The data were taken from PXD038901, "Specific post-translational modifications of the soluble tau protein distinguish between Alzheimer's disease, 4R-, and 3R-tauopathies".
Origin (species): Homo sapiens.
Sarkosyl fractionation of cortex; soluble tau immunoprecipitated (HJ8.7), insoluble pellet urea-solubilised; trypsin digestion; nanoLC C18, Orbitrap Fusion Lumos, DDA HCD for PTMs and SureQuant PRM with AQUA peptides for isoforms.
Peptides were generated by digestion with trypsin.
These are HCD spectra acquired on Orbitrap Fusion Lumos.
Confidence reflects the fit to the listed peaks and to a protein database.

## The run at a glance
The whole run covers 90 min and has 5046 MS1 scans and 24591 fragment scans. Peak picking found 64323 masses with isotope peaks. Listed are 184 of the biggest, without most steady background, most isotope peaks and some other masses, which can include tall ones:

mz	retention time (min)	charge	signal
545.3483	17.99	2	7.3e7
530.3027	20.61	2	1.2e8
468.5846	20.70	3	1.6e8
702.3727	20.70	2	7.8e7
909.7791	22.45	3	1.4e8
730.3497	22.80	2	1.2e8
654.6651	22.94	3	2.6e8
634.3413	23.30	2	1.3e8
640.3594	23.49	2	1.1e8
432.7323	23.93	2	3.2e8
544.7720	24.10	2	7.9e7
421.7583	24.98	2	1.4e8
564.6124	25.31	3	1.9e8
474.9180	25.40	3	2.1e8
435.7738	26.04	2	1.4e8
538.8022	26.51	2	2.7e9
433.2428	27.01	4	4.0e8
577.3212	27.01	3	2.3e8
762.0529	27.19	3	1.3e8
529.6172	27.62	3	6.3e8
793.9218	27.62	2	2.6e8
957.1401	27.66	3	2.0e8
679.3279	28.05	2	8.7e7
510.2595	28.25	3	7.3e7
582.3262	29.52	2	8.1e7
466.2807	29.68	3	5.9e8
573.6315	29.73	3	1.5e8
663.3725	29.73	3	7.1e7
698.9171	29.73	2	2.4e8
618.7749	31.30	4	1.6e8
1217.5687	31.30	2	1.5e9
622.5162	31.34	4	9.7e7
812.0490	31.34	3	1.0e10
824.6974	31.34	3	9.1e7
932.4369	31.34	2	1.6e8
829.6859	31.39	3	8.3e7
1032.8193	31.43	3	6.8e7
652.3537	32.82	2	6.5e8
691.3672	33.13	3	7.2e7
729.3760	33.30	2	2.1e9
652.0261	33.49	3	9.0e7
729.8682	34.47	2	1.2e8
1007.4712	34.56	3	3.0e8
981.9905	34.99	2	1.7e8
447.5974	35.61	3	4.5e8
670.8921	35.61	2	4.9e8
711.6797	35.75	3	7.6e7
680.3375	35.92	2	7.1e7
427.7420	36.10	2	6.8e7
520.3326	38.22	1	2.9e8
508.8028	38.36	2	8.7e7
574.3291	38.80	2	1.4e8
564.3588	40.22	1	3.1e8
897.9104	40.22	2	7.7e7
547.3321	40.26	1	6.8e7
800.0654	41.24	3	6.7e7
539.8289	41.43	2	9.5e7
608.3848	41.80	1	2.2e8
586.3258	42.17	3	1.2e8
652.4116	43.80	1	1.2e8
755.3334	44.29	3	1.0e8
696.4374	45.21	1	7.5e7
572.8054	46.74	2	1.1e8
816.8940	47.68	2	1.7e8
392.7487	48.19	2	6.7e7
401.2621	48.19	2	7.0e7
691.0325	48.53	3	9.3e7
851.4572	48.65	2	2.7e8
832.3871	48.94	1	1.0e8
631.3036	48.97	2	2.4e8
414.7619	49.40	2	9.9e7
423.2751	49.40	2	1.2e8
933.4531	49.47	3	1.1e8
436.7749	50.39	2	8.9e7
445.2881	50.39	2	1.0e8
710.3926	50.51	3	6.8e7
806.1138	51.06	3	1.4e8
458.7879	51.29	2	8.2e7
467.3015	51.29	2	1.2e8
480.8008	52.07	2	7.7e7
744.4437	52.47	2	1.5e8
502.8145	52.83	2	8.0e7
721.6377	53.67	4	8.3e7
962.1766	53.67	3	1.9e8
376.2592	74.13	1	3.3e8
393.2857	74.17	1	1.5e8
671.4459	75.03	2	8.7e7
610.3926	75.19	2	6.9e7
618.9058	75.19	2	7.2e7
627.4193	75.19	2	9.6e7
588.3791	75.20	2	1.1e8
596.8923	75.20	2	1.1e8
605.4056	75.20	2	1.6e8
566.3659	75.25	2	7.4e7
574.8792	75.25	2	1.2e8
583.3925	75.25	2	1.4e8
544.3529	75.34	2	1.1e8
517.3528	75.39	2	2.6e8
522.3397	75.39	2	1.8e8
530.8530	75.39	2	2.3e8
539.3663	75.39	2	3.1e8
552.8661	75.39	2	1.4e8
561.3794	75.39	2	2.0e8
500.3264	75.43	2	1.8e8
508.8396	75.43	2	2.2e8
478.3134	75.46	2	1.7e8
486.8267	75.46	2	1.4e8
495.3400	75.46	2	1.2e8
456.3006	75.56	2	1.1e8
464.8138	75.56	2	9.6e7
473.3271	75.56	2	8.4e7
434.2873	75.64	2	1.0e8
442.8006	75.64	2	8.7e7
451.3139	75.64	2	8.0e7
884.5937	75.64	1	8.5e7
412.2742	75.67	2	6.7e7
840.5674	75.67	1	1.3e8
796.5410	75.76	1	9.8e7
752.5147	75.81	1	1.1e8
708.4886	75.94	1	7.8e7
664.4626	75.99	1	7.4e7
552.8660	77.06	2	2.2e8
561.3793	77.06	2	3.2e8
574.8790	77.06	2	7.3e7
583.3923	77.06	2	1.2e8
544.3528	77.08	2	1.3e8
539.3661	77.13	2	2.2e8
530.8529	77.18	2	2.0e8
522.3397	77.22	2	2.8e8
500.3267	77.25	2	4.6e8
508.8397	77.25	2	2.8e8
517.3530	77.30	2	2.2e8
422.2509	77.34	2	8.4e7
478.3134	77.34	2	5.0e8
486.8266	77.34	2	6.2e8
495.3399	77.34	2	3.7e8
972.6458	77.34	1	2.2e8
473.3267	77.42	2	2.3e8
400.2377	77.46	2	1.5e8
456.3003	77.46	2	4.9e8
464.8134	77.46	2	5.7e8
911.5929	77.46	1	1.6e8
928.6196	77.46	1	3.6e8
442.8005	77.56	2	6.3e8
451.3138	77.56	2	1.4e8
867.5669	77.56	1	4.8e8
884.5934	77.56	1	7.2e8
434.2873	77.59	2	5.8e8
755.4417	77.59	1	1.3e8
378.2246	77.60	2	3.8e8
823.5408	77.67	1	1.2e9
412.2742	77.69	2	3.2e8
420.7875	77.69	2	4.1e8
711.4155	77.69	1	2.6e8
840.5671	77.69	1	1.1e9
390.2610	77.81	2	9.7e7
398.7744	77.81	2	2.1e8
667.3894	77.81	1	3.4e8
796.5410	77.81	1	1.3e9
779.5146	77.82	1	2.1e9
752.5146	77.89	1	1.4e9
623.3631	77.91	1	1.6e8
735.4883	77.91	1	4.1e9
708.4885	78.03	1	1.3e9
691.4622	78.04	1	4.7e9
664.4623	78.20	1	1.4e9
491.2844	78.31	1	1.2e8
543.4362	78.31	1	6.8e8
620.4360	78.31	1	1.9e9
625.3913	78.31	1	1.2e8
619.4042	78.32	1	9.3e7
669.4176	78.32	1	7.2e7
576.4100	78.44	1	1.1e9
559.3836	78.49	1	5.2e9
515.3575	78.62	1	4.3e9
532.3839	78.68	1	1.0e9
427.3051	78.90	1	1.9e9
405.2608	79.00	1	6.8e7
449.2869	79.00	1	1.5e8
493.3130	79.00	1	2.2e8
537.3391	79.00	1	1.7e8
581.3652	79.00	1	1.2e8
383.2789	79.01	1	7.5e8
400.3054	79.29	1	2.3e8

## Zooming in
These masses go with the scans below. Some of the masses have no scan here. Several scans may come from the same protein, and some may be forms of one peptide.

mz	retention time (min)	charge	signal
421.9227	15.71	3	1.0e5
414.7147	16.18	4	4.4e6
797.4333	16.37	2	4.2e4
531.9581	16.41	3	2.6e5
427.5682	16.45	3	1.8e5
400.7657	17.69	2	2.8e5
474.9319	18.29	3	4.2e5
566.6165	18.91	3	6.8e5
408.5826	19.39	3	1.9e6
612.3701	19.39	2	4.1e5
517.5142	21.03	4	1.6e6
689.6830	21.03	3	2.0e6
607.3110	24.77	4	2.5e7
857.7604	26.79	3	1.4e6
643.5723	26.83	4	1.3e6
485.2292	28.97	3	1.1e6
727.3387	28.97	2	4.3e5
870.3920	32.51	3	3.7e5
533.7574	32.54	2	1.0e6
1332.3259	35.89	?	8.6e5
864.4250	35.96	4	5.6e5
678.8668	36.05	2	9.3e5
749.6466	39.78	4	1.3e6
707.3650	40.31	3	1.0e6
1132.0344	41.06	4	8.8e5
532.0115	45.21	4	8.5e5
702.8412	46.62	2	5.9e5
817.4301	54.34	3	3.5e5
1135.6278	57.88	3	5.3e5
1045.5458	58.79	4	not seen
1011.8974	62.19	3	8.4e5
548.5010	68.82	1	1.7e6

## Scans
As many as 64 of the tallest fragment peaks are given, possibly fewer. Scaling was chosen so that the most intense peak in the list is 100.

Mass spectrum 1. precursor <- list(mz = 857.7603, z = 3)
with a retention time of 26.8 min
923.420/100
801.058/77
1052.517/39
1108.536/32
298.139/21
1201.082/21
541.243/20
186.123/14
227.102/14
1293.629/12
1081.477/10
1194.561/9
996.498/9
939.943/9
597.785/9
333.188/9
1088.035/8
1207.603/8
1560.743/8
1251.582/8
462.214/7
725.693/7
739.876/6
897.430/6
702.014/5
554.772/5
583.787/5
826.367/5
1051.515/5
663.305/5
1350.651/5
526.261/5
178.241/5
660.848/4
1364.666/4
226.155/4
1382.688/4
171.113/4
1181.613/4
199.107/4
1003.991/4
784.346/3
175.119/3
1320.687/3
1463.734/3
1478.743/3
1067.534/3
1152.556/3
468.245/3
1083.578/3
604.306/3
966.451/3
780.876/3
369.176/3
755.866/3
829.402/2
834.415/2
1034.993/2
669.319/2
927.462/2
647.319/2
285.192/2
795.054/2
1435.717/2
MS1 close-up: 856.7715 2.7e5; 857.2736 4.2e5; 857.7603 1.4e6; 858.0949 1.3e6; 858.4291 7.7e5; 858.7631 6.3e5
Call: AVPEAPKGGEAEDLVGKPYSQDASR
Confidence in the match: 99%
Protein: Protein bassoon (BSN, Q9UPA5)
What each peak is: 171.11: b2; 175.12: y1; 186.12: KG internal; 199.11: PE-CO internal; 226.16: PK internal; 227.10: PE internal; 285.19: VGK internal; 298.14: PEA internal; 333.19: y3; 462.21: y8++; 468.25: b5; 526.26: y9++; 554.77: y10++; 604.31: y11++; 660.85: y12++; 663.31: y6; 801.06: y23+++; 826.37: y7; 923.42: y8; 939.94: y18++; 1003.99: y19++; 1051.52: y9; 1052.52: y20++; 1088.04: y21++; 1108.54: y10; 1152.56: y22++; 1201.08: y23++; 1207.60: y11; 1251.58: b13; 1320.69: y12; 1364.67: b14; 1435.72: y13; 1463.73: b15

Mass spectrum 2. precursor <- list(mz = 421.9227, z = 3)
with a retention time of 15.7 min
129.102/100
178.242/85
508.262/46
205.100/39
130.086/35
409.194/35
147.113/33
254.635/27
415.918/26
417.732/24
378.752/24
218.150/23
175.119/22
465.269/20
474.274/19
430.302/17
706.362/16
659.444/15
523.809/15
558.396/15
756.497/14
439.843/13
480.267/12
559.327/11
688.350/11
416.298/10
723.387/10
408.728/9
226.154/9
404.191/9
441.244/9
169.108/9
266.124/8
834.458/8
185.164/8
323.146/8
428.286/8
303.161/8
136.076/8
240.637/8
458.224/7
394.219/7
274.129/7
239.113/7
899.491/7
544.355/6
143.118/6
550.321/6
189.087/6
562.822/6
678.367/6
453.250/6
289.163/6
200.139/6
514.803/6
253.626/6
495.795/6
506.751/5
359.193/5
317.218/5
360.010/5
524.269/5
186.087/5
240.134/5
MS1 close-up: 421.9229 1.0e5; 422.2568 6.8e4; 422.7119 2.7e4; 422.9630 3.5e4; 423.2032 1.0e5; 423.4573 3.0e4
Call: HRDVPTKLVAK
Confidence in the match: 99%
Protein: Phytanoyl-CoA hydroxylase-interacting protein (PHYHIP, Q92561)
What each peak is: 129.10: y1-H2O; 130.09: y1-NH3; 147.11: y1; 200.14: y2-H2O; 205.10: b3++; 218.15: y2; 254.64: b4++; 303.16: b5++; 317.22: y3; 378.75: y7++; 408.73: b7-H2O++; 409.19: b3; 415.92: prec-H2O+++; 417.73: b7++; 428.29: y8++; 430.30: y4; 465.27: b8-H2O++; 474.27: b8++; 480.27: a4; 508.26: b4; 514.80: b9-H2O++; 523.81: b9++; 550.32: b10-H2O++; 558.40: y5; 559.33: b10++; 659.44: y6; 678.37: a6; 688.35: b6-H2O; 706.36: b6; 756.50: y7; 834.46: b7

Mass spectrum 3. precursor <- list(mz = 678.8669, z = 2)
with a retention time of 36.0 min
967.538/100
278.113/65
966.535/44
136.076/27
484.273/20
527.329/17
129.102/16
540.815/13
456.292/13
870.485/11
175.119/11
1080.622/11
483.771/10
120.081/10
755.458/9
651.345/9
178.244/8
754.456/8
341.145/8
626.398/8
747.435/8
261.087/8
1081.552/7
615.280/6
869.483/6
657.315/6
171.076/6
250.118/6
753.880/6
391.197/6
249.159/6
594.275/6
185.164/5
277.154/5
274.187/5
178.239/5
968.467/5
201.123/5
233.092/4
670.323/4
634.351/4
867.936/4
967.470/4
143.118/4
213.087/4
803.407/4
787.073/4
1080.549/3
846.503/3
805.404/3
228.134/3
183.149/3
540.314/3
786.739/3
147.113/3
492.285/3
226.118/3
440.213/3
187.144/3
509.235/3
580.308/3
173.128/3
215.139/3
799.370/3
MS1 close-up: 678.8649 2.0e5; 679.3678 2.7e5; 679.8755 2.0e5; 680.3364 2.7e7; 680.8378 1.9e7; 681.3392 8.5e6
Call: YNLPN[+0.9840]QVAPLAR
Confidence in the match: 99%
Protein: Protein bassoon (BSN, Q9UPA5)
What each peak is: 136.08: Imm-Y; 175.12: y1; 250.12: a2; 261.09: b2-NH3; 278.11: b2; 341.15: PN[+0.9840]Q internal; 391.20: b3; 440.21: NLPN[+0.9840] internal; 456.29: y4; 483.77: y9++; 527.33: y5; 540.31: y10++; 626.40: y6; 754.46: y7; 869.48: y8; 966.54: y9

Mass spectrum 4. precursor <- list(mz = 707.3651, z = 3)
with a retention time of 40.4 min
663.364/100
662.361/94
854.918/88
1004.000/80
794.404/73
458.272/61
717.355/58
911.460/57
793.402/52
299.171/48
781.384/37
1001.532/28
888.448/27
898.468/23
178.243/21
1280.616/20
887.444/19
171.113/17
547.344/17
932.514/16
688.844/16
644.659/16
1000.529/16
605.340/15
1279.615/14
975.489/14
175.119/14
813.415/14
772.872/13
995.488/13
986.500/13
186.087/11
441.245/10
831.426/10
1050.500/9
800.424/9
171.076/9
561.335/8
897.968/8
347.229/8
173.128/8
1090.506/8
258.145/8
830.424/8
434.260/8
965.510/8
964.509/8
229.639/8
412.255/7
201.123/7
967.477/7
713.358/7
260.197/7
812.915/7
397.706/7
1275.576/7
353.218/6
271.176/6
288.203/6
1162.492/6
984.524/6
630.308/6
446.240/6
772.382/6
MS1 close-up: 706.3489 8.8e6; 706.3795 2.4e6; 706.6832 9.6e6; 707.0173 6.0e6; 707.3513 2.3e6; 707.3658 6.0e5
Call: IGQLFQGPGRDSAMDLSSLK
Confidence in the match: 99%
Protein: Protein bassoon (BSN, Q9UPA5)
What each peak is: 171.11: b2; 173.13: LS-CO internal; 186.09: GQ internal; 201.12: LS internal; 260.20: y2; 271.18: a3; 299.17: b3; 347.23: y3; 412.26: b4; 434.26: y4; 446.24: GQLF internal; 547.34: y5; 688.84: y13++; 717.36: y14++; 772.38: y15-H2O++; 772.87: y15-NH3++; 781.38: y15++; 854.92: y16++; 898.47: b9; 911.46: y17++; 975.49: y18++; 995.49: y19-NH3++; 1004.00: y19++

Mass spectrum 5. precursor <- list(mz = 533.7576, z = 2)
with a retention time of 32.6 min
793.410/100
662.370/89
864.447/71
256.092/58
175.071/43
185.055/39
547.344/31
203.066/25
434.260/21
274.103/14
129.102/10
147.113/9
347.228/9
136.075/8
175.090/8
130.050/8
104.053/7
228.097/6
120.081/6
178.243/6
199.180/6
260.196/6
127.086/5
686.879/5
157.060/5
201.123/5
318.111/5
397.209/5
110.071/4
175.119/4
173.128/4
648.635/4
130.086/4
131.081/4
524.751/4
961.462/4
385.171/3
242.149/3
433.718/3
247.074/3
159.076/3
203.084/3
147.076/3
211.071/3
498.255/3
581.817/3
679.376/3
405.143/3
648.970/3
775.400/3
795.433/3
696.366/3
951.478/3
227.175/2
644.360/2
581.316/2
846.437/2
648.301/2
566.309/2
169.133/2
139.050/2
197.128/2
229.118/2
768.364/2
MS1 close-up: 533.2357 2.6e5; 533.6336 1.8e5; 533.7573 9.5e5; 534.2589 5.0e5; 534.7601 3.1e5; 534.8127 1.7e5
Relative to scan 4, this peptide measures about 1053.57 Da lighter. The peaks in common include that scan's y2, y3, y4 and y5.
Call: DSAMDLSSLK
Confidence in the match: 99%
Protein: Protein bassoon (BSN, Q9UPA5)
What each peak is: 104.05: Imm-M; 129.10: y1-H2O; 130.09: y1-NH3; 131.08: SA-CO internal; 147.11: y1; 159.08: SA internal; 173.13: LS-CO internal; 175.07: a2; 175.09: AM-CO internal; 185.06: b2-H2O; 201.12: LS internal; 203.07: b2; 203.08: AM internal; 229.12: DL internal; 247.07: MD internal; 256.09: b3-H2O; 260.20: y2; 274.10: b3; 318.11: AMD internal; 347.23: y3; 397.21: y7++; 405.14: b4; 434.26: y4; 524.75: prec-H2O++; 547.34: y5; 644.36: y6-H2O; 662.37: y6; 775.40: y7-H2O; 793.41: y7; 846.44: y8-H2O; 864.45: y8; 951.48: y9

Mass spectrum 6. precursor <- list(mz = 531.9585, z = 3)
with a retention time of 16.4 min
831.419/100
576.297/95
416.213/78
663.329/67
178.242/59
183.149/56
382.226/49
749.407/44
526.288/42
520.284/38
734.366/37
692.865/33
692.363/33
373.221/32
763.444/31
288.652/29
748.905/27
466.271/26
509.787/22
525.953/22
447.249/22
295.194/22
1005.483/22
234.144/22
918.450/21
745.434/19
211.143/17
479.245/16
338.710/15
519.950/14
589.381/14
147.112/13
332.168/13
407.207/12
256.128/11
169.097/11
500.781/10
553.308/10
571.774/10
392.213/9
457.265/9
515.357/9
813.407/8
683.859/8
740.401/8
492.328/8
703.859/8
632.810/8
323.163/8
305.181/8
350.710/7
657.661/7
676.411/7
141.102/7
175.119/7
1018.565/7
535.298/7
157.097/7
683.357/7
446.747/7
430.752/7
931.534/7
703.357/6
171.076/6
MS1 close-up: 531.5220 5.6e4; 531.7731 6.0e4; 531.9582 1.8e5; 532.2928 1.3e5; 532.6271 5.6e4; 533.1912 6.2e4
Call: PLKLHSSPASPSSASK
Confidence in the match: 99%
Protein: Protein bassoon (BSN, Q9UPA5)
What each peak is: 141.10: PA-CO internal; 147.11: y1; 169.10: PA internal; 183.15: a2; 211.14: b2; 234.14: y2; 256.13: SPA internal; 288.65: y6++; 295.19: b5++; 305.18: y3; 323.16: y7-H2O++; 332.17: y7++; 338.71: b6++; 373.22: b7-H2O++; 382.23: b7++; 392.21: y4; 407.21: y9-H2O++; 416.21: y9++; 430.75: b8++; 457.27: b9-H2O++; 466.27: b9++; 479.25: y5; 492.33: LKLH internal; 500.78: b10-H2O++; 509.79: b10++; 525.95: prec-H2O+++; 571.77: y12++; 576.30: y6; 589.38: b5; 663.33: y7; 676.41: b6; 683.36: y14-H2O++; 683.86: y14-H2O++ 13C; 692.36: y14++; 692.87: y14++ 13C; 734.37: y8; 745.43: b7-H2O; 748.91: y15++; 749.41: y15++ 13C; 763.44: b7; 813.41: y9-H2O; 831.42: y9; 918.45: y10; 931.53: b9; 1005.48: y11; 1018.57: b10

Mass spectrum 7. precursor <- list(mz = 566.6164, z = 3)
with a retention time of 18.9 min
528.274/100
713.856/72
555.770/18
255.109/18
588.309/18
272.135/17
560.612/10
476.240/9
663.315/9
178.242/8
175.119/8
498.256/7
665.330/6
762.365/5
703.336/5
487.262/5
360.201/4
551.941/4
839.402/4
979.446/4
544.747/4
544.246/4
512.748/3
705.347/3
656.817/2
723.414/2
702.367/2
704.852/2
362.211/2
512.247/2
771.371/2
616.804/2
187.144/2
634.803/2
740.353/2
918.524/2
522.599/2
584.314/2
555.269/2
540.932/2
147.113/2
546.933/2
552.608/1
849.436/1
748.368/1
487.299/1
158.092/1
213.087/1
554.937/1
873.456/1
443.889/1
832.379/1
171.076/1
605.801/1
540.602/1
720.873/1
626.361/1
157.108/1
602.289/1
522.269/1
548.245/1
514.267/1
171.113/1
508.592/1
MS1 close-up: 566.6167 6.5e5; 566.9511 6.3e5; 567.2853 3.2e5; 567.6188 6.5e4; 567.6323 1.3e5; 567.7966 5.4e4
Call: DRPPPRFEDTGGPTR
Confidence in the match: 99%
Protein: PiggyBac transposable element-derived protein 5 (PGBD5, Q8N414)
What each peak is: 157.11: y1-H2O; 158.09: y1-NH3; 175.12: y1; 255.11: b2-NH3; 272.14: b2; 360.20: b6++; 443.89: y12+++; 476.24: y13+++; 487.26: y5; 498.26: b8++; 528.27: y14+++; 548.25: RFED internal; 555.77: b9++; 560.61: prec-H2O+++; 588.31: y6; 616.80: y11++; 634.80: b11++; 656.82: y12-NH3++; 663.32: b12++; 665.33: y12++; 702.37: b6-NH3; 703.34: y7; 704.85: y13-H2O++; 705.35: y13-NH3++; 713.86: y13++; 762.37: b14++; 832.38: y8; 849.44: b7-NH3; 979.45: y9

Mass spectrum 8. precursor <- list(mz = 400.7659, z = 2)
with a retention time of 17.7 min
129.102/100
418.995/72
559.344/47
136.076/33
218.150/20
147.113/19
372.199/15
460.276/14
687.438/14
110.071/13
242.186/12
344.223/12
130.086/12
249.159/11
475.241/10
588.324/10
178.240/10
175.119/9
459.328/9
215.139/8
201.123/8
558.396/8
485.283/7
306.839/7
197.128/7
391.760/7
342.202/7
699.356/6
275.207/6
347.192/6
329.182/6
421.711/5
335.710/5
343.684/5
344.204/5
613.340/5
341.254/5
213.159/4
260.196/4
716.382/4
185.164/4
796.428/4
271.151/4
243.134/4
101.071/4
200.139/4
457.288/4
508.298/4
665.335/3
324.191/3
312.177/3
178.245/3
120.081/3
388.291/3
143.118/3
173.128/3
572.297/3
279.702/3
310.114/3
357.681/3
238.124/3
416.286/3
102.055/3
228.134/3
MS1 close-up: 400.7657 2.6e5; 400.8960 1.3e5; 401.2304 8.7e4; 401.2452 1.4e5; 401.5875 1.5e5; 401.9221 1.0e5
Call: LKVLEAK
Confidence in the match: 90%
What each peak is: 102.06: Imm-E; 129.10: y1-H2O; 130.09: y1-NH3; 147.11: y1; 200.14: y2-H2O; 201.12: y2-NH3; 218.15: y2; 242.19: b2; 324.19: VLE-H2O internal; 329.18: y3-H2O; 335.71: y6-NH3++; 341.25: b3; 342.20: VLE internal; 344.22: y6++; 347.19: y3; 391.76: prec-H2O++; 460.28: y4; 559.34: y5; 687.44: y6

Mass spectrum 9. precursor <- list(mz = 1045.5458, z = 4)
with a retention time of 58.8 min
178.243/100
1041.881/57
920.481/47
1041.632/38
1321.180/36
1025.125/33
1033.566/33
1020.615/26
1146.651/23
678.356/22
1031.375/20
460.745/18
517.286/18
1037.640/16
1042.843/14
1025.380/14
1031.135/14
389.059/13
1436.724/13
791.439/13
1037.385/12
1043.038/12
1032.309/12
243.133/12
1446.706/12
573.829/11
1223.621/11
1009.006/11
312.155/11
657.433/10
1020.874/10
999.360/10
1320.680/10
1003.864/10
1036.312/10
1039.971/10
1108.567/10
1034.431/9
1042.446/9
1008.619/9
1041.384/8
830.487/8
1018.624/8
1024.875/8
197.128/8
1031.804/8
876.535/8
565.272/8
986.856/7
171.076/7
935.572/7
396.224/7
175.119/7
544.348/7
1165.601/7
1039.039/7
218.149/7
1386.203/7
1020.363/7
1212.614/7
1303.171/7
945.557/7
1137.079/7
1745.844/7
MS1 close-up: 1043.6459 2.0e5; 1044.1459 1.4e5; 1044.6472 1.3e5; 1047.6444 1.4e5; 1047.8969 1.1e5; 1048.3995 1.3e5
Call: HAQDLILEIIYTEPVDLSLGTLGEISGHQLMSLSTADAK
Confidence in the match: 60%
Protein: Phytanoyl-CoA hydroxylase-interacting protein (PHYHIP, Q92561), if the peptide is right
What each peak is: 218.15: y2; 312.16: PVD internal; 396.22: b7++; 460.75: b8++; 517.29: b9++; 565.27: b5; 573.83: b10++; 678.36: b6; 791.44: b7; 920.48: b8; 1033.57: b9; 1108.57: y22++; 1146.65: b10; 1320.68: y26++

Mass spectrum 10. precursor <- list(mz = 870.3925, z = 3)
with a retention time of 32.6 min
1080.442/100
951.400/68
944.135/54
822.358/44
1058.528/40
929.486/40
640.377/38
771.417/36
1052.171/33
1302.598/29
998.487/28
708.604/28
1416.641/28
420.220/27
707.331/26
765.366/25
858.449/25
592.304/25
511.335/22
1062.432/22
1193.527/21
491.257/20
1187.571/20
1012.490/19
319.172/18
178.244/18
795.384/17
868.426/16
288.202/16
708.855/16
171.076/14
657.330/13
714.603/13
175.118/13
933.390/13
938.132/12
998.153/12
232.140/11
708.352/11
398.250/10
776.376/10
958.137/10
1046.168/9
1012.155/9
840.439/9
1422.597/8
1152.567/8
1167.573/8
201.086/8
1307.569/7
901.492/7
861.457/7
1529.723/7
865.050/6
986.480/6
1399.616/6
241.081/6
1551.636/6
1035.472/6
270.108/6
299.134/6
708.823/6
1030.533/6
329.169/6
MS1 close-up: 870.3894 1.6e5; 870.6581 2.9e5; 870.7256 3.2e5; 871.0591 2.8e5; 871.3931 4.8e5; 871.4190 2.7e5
Call: RQILEMSAEEDNLEEDDTATSGR
Confidence in the match: 99%
Protein: Protein bassoon (BSN, Q9UPA5)
What each peak is: 175.12: y1; 201.09: AE internal; 232.14: y2; 319.17: y3; 398.25: b3; 420.22: y4; 491.26: y5; 511.34: b4; 592.30: y6; 640.38: b5; 707.33: y7; 708.82: b12++; 765.37: b13++; 771.42: b6; 822.36: y8; 840.44: b7-H2O; 858.45: b7; 901.49: a8; 929.49: b8; 933.39: y9-H2O; 951.40: y9; 1030.53: a9; 1058.53: b9; 1062.43: y10-H2O; 1080.44: y10; 1187.57: b10; 1193.53: y11; 1302.60: b11; 1307.57: y12; 1399.62: b12-NH3; 1416.64: b12; 1422.60: y13; 1529.72: b13; 1551.64: y14

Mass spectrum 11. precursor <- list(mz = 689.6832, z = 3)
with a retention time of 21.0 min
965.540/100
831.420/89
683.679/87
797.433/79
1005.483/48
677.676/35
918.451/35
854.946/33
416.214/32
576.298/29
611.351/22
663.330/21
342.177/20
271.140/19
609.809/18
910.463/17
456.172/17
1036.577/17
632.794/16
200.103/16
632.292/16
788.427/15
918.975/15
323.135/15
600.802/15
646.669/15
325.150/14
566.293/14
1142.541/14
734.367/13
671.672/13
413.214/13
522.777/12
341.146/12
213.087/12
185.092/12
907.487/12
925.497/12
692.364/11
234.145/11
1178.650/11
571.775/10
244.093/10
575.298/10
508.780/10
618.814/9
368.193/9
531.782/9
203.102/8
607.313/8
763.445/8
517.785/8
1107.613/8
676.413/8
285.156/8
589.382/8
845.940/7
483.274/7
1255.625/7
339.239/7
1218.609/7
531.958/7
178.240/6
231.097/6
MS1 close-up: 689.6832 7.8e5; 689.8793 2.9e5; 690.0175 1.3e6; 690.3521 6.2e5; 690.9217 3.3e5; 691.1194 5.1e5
Compared with scan 6, this peptide measures about 473.17 Da heavier. Shared peaks include scan 6's y7, y8, y9, y9++, y10, y11, y12++ and y14++. Shifted by that mass, divided by the ion's charge: that scan's b5++ to 531.78 (b9++ here), b6++ to 575.30 (b10++ here), b7++ to 618.81 (b11++ here).
Call: ETQDPLKLHSSPASPSSASK
Confidence in the match: 99%
Protein: Protein bassoon (BSN, Q9UPA5)
What each peak is: 185.09: SP internal; 203.10: a2; 213.09: b2-H2O; 231.10: b2; 234.15: y2; 244.09: QD internal; 339.24: PLK internal; 341.15: b3-H2O; 416.21: y9++; 456.17: b4-H2O; 522.78: b9-H2O++; 531.78: b9++; 566.29: b10-H2O++; 571.78: y12++; 575.30: b10++; 576.30: y6; 589.38: PLKLH internal; 609.81: b11-H2O++; 618.81: b11++; 646.67: y19+++; 663.33: y7; 676.41: PLKLHS internal; 683.68: prec-H2O+++; 692.36: y14++; 734.37: y8; 788.43: y16-H2O++; 797.43: y16++; 831.42: y9; 845.94: y17-H2O++; 854.95: y17++; 907.49: b8-H2O; 910.46: y18-NH3++; 918.45: y10; 918.98: y18++; 925.50: b8; 1005.48: y11; 1142.54: y12; 1218.61: b11-H2O; 1255.63: y13
Looks chimeric with: AQAAAPASVPAQAPK, charge 2, m/z 689.38; its peaks: 200.10: b2; 271.14: b3; 342.18: b4; 413.21: b5; 611.35: y6; 965.54: y10; 1036.58: y11; 1107.61: y12; 1178.65: y13

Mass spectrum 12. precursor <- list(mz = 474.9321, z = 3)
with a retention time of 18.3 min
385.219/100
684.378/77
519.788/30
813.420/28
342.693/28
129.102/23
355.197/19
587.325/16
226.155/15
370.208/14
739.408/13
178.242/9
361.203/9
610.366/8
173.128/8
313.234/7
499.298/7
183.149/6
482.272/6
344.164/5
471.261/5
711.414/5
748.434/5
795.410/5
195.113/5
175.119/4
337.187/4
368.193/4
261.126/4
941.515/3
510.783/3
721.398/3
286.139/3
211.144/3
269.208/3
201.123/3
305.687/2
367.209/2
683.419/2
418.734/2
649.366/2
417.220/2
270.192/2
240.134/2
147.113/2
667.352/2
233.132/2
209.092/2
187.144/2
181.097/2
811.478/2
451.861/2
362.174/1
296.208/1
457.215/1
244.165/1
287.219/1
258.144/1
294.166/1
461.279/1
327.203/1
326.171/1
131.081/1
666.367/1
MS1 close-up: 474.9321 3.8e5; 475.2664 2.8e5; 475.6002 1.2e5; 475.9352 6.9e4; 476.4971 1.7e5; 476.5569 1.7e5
Call: RLDPKEPLGNQR
Confidence in the match: 99%
Protein: Protein bassoon (BSN, Q9UPA5)
What each peak is: 175.12: y1; 183.15: PL-CO internal; 211.14: PL internal; 226.16: PK internal; 240.13: KE-H2O internal; 258.14: KE internal; 270.19: b2; 294.17: y5++; 305.69: b5++; 326.17: LDP internal; 337.19: PKE-H2O internal; 342.69: y6++; 355.20: PKE internal; 361.20: b6-H2O++; 367.21: b3-H2O; 368.19: b3-NH3; 370.21: b6++; 385.22: b3; 417.22: y3; 418.73: b7++; 457.22: y4-NH3; 471.26: y8++; 482.27: b4; 510.78: y9-H2O++; 519.79: y9++; 587.33: y5; 610.37: b5; 667.35: y6-NH3; 684.38: y6; 711.41: a6; 721.40: b6-H2O; 739.41: b6; 795.41: y7-H2O; 813.42: y7; 941.52: y8

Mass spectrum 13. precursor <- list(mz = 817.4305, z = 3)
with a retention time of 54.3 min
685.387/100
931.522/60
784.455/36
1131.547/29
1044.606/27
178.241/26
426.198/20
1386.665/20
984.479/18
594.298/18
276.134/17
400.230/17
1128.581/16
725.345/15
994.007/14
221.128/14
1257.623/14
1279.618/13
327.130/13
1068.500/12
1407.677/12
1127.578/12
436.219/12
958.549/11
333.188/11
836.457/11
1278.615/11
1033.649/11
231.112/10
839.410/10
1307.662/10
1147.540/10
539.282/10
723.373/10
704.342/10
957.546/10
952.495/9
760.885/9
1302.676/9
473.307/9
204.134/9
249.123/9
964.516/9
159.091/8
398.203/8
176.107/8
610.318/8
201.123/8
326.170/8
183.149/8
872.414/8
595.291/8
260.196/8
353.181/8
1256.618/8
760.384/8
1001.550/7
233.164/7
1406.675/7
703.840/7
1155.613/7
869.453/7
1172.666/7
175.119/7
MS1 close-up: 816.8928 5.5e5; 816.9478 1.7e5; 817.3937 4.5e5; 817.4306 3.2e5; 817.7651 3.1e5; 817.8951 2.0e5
Call: KMPPSASAVDFFQLFVPDNVLK
Confidence in the match: 90%
Protein: PiggyBac transposable element-derived protein 5 (PGBD5, Q8N414)
What each peak is: 260.20: y2; 276.13: FQ internal; 327.13: PDN internal; 353.18: PPSA internal; 426.20: VPDN internal; 473.31: y4; 539.28: PDNVL internal; 595.29: b6-NH3; 685.39: y6; 703.84: b13++; 704.34: b13++ 13C; 760.38: b14++; 760.89: b14++ 13C; 784.46: y7; 869.45: b9; 931.52: y8; 984.48: b10; 1044.61: y9; 1131.55: b11; 1172.67: y10; 1278.62: b12; 1279.62: b12 13C; 1406.68: b13; 1407.68: b13 13C

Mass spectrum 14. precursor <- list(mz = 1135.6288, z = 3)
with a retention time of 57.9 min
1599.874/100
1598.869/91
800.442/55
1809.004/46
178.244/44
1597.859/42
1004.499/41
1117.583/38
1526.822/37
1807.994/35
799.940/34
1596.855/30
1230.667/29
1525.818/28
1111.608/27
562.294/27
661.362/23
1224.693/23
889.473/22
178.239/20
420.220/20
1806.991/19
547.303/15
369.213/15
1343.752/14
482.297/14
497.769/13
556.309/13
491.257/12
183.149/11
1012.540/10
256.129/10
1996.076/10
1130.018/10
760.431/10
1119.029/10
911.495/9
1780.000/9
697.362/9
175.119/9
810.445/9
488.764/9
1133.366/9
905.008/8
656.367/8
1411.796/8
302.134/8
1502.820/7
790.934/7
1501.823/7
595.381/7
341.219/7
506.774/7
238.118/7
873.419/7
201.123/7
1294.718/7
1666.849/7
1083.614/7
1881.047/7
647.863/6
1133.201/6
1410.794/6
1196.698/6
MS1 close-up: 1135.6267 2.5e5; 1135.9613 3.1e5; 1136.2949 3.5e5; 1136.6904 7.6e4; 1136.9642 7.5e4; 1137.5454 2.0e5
Call: SQRLPDLTTVISVDAPLPGTLLLDEVVAAGSTR
Confidence in the match: 99%
Protein: Medium-chain acyl-CoA ligase ACSF2, mitochondrial (ACSF2, Q96CM8)
What each peak is: 175.12: y1; 201.12: TV internal; 238.12: PGT-H2O internal; 256.13: PGT internal; 302.13: SVD internal; 341.22: VVAA internal; 369.21: LPGT internal; 420.22: y4; 482.30: PGTLL internal; 491.26: y5; 497.77: b9-H2O++; 506.77: b9++; 547.30: b10-H2O++; 556.31: b10++; 562.29: y6; 595.38: PGTLLL internal; 656.37: b12++; 661.36: y7; 697.36: b6; 760.43: y8; 790.93: y16-H2O++; 799.94: y16++; 800.44: y16++ 13C; 810.45: b7; 889.47: y9; 905.01: y18++; 911.50: b8; 1004.50: y10; 1012.54: b9; 1083.61: a10; 1111.61: b10; 1117.58: y11; 1196.70: a11; 1224.69: b11; 1230.67: y12; 1343.75: y13; 1410.79: b13; 1411.80: b13 13C; 1501.82: y15; 1502.82: y15 13C; 1525.82: b14; 1526.82: b14 13C; 1596.86: b15; 1597.86: b15 13C; 1598.87: y16; 1599.87: y16 13C; 1806.99: b17; 1807.99: b17 13C; 1809.00: y18

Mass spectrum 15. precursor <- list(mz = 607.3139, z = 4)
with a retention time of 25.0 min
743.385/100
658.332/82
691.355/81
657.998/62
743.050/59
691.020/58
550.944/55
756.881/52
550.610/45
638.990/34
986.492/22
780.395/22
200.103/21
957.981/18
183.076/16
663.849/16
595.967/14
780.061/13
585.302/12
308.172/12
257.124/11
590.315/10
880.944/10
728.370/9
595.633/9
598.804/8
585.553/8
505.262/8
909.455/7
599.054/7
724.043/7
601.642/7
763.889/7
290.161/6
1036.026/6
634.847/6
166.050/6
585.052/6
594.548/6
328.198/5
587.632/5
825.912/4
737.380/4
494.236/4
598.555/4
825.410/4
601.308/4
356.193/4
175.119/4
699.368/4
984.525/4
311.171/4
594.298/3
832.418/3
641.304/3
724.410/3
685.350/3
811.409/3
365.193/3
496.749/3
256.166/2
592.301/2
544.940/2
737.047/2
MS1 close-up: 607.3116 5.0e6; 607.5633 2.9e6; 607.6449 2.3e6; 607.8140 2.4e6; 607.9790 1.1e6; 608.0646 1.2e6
Call: AQGVVGPGPHEEQRPYPQGLPGR
Confidence in the match: 99%
Protein: Protein bassoon (BSN, Q9UPA5)
What each peak is: 175.12: y1; 183.08: b2-NH3; 200.10: b2; 256.17: GVV internal; 257.12: b3; 311.17: VGPG internal; 328.20: a4; 356.19: b4; 587.63: y15+++; 634.85: y11++; 638.99: y17+++; 658.00: y18+++; 658.33: y18+++ 13C; 691.02: y19+++; 691.36: y19+++ 13C; 699.37: y12++; 724.04: y20+++; 724.41: y7; 743.05: y21+++; 743.39: y21+++ 13C; 763.89: y13++; 832.42: y14++; 880.94: y15++; 909.46: y16++; 957.98: y17++; 984.53: y9; 986.49: y18++; 1036.03: y19++

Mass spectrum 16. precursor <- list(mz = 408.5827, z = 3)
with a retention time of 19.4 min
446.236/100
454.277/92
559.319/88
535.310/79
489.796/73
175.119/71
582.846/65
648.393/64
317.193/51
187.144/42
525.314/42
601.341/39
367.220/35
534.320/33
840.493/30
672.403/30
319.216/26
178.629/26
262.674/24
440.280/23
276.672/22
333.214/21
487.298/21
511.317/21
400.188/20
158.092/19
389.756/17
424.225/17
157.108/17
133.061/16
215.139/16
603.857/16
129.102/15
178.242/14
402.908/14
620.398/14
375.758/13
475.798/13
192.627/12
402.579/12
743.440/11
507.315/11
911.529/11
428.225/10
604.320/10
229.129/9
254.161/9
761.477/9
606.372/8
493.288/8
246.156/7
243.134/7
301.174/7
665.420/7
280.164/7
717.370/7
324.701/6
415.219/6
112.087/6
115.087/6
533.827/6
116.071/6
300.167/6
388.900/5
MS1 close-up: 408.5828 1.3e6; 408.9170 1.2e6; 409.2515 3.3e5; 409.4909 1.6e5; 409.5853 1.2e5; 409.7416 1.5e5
Call: RRAPALLEAAR
Confidence in the match: 99%
Protein: PiggyBac transposable element-derived protein 5 (PGBD5, Q8N414)
What each peak is: 112.09: Imm-R-NH3; 157.11: b2++; 158.09: y1-NH3; 175.12: y1; 192.63: b3++; 215.14: LE-CO internal; 229.13: y2-NH3; 243.13: LE internal; 246.16: y2; 276.67: b5++; 280.16: y5++; 300.17: y3-NH3; 317.19: y3; 324.70: b6-NH3++; 333.21: b6++; 367.22: b3-NH3; 389.76: b7++; 402.58: prec-H2O+++; 402.91: prec-NH3+++; 428.23: y4-H2O; 446.24: y4; 454.28: b8++; 489.80: b9++; 525.31: b10++; 534.32: y10++; 535.31: b5-NH3; 559.32: y5; 648.39: b6-NH3; 665.42: b6; 672.40: y6; 743.44: y7; 761.48: b7-NH3; 840.49: y8; 911.53: y9

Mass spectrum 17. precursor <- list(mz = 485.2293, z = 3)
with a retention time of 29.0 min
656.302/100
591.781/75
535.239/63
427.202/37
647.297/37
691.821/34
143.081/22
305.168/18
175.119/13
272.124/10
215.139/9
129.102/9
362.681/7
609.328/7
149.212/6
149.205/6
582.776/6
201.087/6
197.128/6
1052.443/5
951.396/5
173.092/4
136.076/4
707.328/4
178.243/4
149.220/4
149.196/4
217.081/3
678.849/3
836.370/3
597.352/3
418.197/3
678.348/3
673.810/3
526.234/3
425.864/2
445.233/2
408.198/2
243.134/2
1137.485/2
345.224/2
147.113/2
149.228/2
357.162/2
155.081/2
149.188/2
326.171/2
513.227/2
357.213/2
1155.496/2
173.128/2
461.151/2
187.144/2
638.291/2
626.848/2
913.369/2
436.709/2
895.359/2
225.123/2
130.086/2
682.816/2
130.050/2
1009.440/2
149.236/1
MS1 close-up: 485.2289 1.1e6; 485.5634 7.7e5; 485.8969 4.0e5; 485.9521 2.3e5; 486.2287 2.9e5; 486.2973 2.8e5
Call: AAELTDEDFMRR
Confidence in the match: 99%
Protein: Protein bassoon (BSN, Q9UPA5)
What each peak is: 143.08: b2; 173.09: AE-CO internal; 175.12: y1; 187.14: LT-CO internal; 197.13: LT-H2O internal; 201.09: AE internal; 215.14: LT internal; 217.08: TD internal; 225.12: EL-H2O internal; 243.13: EL internal; 272.12: b3; 305.17: y4++; 362.68: y5++; 418.20: y6-H2O++; 427.20: y6++; 445.23: y3-NH3; 461.15: TDED internal; 526.23: y8-H2O++; 535.24: y8++; 582.78: y9-H2O++; 591.78: y9++; 609.33: y4; 647.30: y10-H2O++; 656.30: y10++; 682.82: y11-H2O++; 691.82: y11++; 707.33: y5-NH3; 836.37: y6-NH3; 951.40: y7-NH3; 1052.44: y8-NH3

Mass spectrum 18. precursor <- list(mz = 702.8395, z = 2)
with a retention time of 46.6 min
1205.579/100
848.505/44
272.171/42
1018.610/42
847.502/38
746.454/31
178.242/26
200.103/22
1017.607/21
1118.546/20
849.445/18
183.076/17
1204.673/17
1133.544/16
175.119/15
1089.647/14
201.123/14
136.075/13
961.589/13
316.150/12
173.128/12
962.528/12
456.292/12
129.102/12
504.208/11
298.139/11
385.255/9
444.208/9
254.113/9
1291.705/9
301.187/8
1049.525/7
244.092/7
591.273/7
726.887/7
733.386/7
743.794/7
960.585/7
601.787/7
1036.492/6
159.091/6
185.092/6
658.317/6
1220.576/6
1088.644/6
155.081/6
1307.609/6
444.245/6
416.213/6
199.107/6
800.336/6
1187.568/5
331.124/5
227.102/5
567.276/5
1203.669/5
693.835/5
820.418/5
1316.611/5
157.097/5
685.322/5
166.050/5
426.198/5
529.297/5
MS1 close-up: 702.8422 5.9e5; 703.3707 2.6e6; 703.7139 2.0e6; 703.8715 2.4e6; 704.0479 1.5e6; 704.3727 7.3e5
Call: PSSPSESPTFSPGK
Confidence in the match: 85%
Protein: Protein bassoon (BSN, Q9UPA5)
What each peak is: 129.10: y1-H2O; 157.10: a2; 185.09: b2; 254.11: b3-H2O; 301.19: y3; 567.28: y11++; 601.79: y12-H2O++; 693.84: prec-H2O++; 733.39: y7; 820.42: y8; 1036.49: y10; 1133.54: y11; 1220.58: y12; 1307.61: y13

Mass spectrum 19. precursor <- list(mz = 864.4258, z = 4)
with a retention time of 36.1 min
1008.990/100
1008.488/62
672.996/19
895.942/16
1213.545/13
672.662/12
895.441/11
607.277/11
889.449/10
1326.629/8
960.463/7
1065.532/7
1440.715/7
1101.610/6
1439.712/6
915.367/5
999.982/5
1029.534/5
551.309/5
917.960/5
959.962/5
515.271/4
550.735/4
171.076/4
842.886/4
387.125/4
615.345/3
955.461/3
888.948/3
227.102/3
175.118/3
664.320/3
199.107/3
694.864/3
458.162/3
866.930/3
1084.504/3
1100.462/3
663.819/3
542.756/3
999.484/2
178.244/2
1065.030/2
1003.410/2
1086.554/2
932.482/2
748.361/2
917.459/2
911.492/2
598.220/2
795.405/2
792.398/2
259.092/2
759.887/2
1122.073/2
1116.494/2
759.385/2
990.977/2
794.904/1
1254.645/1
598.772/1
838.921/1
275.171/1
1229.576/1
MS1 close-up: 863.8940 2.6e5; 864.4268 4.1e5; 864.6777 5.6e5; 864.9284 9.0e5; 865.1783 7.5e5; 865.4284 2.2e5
Call: LPHNATTGYEELLPEGGSAEATDGSGTLQGGLRR
Confidence in the match: 90%
Protein: Protein bassoon (BSN, Q9UPA5)
What each peak is: 175.12: y1; 199.11: PE-CO internal; 227.10: PE internal; 259.09: EE internal; 515.27: b5-H2O; 542.76: b10++; 551.31: y11++; 607.28: b11++; 663.82: b12++; 664.32: b12++ 13C; 672.66: y21+++; 673.00: y21+++ 13C; 694.86: y14++; 759.39: y15++; 759.89: b14-H2O++; 792.40: b8; 794.90: y16++; 795.41: y16++ 13C; 866.93: y18++; 895.44: y19++; 895.94: y19++ 13C; 955.46: b9; 959.96: y20++; 960.46: b19-H2O++; 999.48: y21-H2O++; 999.98: y21-NH3++; 1008.49: y21++; 1008.99: y21++ 13C; 1065.03: y22++; 1084.50: b10; 1101.61: y11; 1213.55: b11; 1326.63: b12; 1439.71: b13; 1440.72: b13 13C

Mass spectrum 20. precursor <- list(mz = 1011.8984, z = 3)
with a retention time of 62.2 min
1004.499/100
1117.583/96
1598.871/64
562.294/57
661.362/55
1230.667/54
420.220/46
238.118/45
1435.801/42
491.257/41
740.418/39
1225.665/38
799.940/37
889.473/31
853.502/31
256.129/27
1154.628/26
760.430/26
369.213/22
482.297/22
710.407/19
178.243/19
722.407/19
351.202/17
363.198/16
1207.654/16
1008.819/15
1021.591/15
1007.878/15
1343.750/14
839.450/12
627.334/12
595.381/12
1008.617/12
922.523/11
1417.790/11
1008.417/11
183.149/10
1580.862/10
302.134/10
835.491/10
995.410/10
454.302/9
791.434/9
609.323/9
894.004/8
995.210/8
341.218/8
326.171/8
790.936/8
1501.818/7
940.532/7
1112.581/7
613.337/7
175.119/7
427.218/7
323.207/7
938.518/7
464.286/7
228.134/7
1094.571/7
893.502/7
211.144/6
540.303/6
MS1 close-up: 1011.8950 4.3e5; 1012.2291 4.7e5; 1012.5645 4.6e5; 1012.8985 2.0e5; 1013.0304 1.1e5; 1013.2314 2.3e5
Relative to scan 14, the neutral mass is about 371.19 Da lighter. Shared peaks include that scan's y9, y10, y11, y12, y13, y15, y16 and y16++. Moved by the same mass: scan 14's b6 to 326.17 (b3 here), b8 to 540.30 (b5 here), b10 to 740.42 (b7 here), b11 to 853.50 (b8 here), b14 to 1154.63 (b11 here).
Call: LPDLTTVISVDAPLPGTLLLDEVVAAGSTR
Confidence in the match: 99%
Protein: Medium-chain acyl-CoA ligase ACSF2, mitochondrial (ACSF2, Q96CM8)
What each peak is: 175.12: y1; 183.15: a2; 211.14: b2; 238.12: PGT-H2O internal; 256.13: PGT internal; 302.13: SVD internal; 326.17: b3; 341.22: VVAA internal; 363.20: y3; 369.21: LPGT internal; 420.22: y4; 427.22: PDLT internal; 482.30: PGTLL internal; 491.26: y5; 540.30: b5; 562.29: y6; 595.38: PGTLLL internal; 627.33: PDLTTV internal; 661.36: y7; 722.41: b7-H2O; 740.42: b7; 760.43: y8; 790.94: y16-H2O++; 791.43: y16-NH3++; 799.94: y16++; 835.49: b8-H2O; 853.50: b8; 889.47: y9; 922.52: b9-H2O; 940.53: b9; 1004.50: y10; 1021.59: b10-H2O; 1117.58: y11; 1154.63: b11; 1207.65: b12-H2O; 1225.67: b12; 1230.67: y12; 1343.75: y13; 1417.79: b14-H2O; 1435.80: b14; 1501.82: y15; 1580.86: y16-H2O; 1598.87: y16

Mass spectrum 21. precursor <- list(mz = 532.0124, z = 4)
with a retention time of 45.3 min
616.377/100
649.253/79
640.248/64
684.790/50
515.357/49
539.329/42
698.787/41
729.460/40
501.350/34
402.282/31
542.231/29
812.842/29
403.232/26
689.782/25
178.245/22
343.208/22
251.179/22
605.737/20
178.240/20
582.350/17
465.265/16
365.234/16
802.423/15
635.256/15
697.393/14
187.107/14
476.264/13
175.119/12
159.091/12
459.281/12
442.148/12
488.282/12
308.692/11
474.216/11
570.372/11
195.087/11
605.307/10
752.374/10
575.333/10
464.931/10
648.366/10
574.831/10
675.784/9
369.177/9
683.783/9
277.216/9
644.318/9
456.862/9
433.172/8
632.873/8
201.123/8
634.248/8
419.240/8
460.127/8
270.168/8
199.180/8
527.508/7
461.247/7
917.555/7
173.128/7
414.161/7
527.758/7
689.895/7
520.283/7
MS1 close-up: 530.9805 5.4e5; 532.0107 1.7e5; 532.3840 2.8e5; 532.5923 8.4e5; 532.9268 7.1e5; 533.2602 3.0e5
Call: GHYTEGAELVDSVLDVVRK + a potassium ion in place of a proton (+37.956 Da) (site open)
Confidence in the match: 40%
Protein: Tubulin beta-4B chain (TUBB4B, P68371) (or a close relative), if the peptide is right
What each peak is: 187.11: SV internal; 195.09: b2; 251.18: y4++; 308.69: y5++; 365.23: y6++; 402.28: y3; 442.15: b8++; 501.35: y4; 527.51: prec-H2O++++; 527.76: prec-NH3++++; 605.74: b11++; 616.38: y5; 640.25: b12-H2O++; 644.32: y17+++; 649.25: b12++; 689.78: b13-H2O++; 698.79: b13++; 729.46: y6; 812.84: b15++

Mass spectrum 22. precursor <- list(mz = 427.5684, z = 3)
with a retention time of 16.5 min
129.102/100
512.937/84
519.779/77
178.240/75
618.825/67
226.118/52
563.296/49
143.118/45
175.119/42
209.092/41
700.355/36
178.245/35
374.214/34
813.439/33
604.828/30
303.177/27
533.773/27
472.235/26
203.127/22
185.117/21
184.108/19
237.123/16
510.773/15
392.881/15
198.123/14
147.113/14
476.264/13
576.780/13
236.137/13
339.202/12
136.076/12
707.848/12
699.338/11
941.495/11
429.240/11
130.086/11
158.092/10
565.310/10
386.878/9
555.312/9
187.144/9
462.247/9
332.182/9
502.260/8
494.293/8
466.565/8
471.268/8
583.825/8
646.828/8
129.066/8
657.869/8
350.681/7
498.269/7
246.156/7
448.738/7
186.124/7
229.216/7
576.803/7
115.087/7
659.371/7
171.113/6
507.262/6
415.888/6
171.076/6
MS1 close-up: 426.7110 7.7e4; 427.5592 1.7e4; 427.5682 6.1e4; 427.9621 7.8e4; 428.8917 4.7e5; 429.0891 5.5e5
Call: NKPQLHSMVAR
Confidence in the match: 99%
Protein: PiggyBac transposable element-derived protein 5 (PGBD5, Q8N414)
What each peak is: 158.09: y1-NH3; 175.12: y1; 226.12: b2-NH3; 246.16: y2; 339.20: PQL internal; 350.68: y6++; 462.25: y8-H2O++; 476.26: y4; 510.77: y9-H2O++; 519.78: y9++; 563.30: y5; 583.83: y10++; 700.36: y6; 813.44: y7; 941.50: y8

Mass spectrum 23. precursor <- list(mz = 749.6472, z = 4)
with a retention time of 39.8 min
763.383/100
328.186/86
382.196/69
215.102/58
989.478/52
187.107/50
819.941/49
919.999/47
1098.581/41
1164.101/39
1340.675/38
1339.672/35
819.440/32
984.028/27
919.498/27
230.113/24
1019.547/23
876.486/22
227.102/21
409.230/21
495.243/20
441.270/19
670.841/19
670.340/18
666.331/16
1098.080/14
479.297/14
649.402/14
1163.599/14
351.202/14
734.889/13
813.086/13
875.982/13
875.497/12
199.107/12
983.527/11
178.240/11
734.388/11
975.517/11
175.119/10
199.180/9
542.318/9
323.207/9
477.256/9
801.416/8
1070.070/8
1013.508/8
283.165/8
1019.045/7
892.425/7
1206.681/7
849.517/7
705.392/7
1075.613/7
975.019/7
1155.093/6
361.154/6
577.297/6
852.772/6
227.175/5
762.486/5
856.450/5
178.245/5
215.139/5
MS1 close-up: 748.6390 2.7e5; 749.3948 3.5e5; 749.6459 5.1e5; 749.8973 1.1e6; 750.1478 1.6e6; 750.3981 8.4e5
Call: DVLITQMGTAQSIGLKPGPVPEPGAEPHR
Confidence in the match: 99%
Protein: Protein bassoon (BSN, Q9UPA5)
What each peak is: 175.12: y1; 187.11: a2; 199.11: PE-CO internal; 199.18: LI-CO internal; 215.10: b2; 215.14: IT internal; 227.10: PE internal; 227.18: LI internal; 230.11: TQ internal; 328.19: b3; 351.20: PGPV internal; 361.15: TQM internal; 382.20: y7++; 409.23: y3; 441.27: b4; 495.24: y9++; 542.32: b5; 577.30: PGPVPE internal; 666.33: y6; 670.34: y13++; 670.84: y13++ 13C; 734.39: y14++; 734.89: y14++ 13C; 763.38: y7; 801.42: b7; 819.44: y16++; 819.94: b16-H2O++; 875.98: y17++; 876.49: y17++ 13C; 892.43: y8; 919.50: y18++; 920.00: y18++ 13C; 975.02: y19-NH3++; 975.52: y19-NH3++ 13C; 983.53: y19++; 989.48: y9; 1019.05: y20++; 1098.08: y22++; 1155.09: y23-NH3++; 1163.60: y23++; 1339.67: y13; 1340.68: b13-H2O

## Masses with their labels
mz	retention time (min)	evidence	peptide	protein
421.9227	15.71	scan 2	HRDVPTKLVAK	PHYHIP
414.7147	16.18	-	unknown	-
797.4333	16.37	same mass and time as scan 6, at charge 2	PLKLHSSPASPSSASK	BSN
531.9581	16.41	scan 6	PLKLHSSPASPSSASK	BSN
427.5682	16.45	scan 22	NKPQLHSMVAR	PGBD5
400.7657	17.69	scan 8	LKVLEAK	-
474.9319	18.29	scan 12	RLDPKEPLGNQR	BSN
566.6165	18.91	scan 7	DRPPPRFEDTGGPTR	PGBD5
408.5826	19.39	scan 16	RRAPALLEAAR	PGBD5
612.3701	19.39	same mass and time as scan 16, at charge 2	RRAPALLEAAR	PGBD5
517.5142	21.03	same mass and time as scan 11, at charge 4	ETQDPLKLHSSPASPSSASK	BSN
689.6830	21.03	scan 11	ETQDPLKLHSSPASPSSASK	BSN
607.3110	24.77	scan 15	AQGVVGPGPHEEQRPYPQGLPGR	BSN
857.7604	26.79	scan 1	AVPEAPKGGEAEDLVGKPYSQDASR	BSN
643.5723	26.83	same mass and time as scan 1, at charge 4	AVPEAPKGGEAEDLVGKPYSQDASR	BSN
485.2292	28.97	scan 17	AAELTDEDFMRR	BSN
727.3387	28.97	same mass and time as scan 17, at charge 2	AAELTDEDFMRR	BSN
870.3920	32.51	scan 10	RQILEMSAEEDNLEEDDTATSGR	BSN
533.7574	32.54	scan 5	DSAMDLSSLK	BSN
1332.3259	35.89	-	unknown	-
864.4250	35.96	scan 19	LPHNATTGYEELLPEGGSAEATDGSGTLQGGLRR	BSN
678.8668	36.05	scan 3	YNLPN[+0.9840]QVAPLAR	BSN
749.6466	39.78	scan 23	DVLITQMGTAQSIGLKPGPVPEPGAEPHR	BSN
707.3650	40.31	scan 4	IGQLFQGPGRDSAMDLSSLK	BSN
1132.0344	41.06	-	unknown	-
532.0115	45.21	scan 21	GHYTEGAELVDSVLDVVRK and a potassium ion in place of a proton (+37.956 Da), position not fixed by the fragments (only a guess)	TUBB4B (or a close relative), if the peptide is right
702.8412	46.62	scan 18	PSSPSESPTFSPGK	BSN
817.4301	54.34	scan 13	KMPPSASAVDFFQLFVPDNVLK	PGBD5
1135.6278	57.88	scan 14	SQRLPDLTTVISVDAPLPGTLLLDEVVAAGSTR	ACSF2
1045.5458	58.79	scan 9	HAQDLILEIIYTEPVDLSLGTLGEISGHQLMSLSTADAK (uncertain)	PHYHIP, if the peptide is right
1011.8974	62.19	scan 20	LPDLTTVISVDAPLPGTLLLDEVVAAGSTR	ACSF2
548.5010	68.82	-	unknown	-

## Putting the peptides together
- Scans 1, 3, 4, 5, 6, 10, 11, 12, 15, 17, 18, 19 and 23: 13 peptides of Protein bassoon (BSN, Q9UPA5). These scans cover residues 79-90, 651-675, 834-867, 897-930, 1349-1368, 1482-1495, 1802-1813, 1815-1843, 1957-1979 and 2001-2020 of its 3926 residues.
- Scans 7, 13, 16 and 22: 4 peptides of PiggyBac transposable element-derived protein 5 (PGBD5, Q8N414). These scans cover residues 10-20, 100-136 and 317-327 of its 524 residues.
- Scans 14 and 20: 2 peptides of Medium-chain acyl-CoA ligase ACSF2, mitochondrial (ACSF2, Q96CM8). These scans cover residues 207-239 of its 615 residues.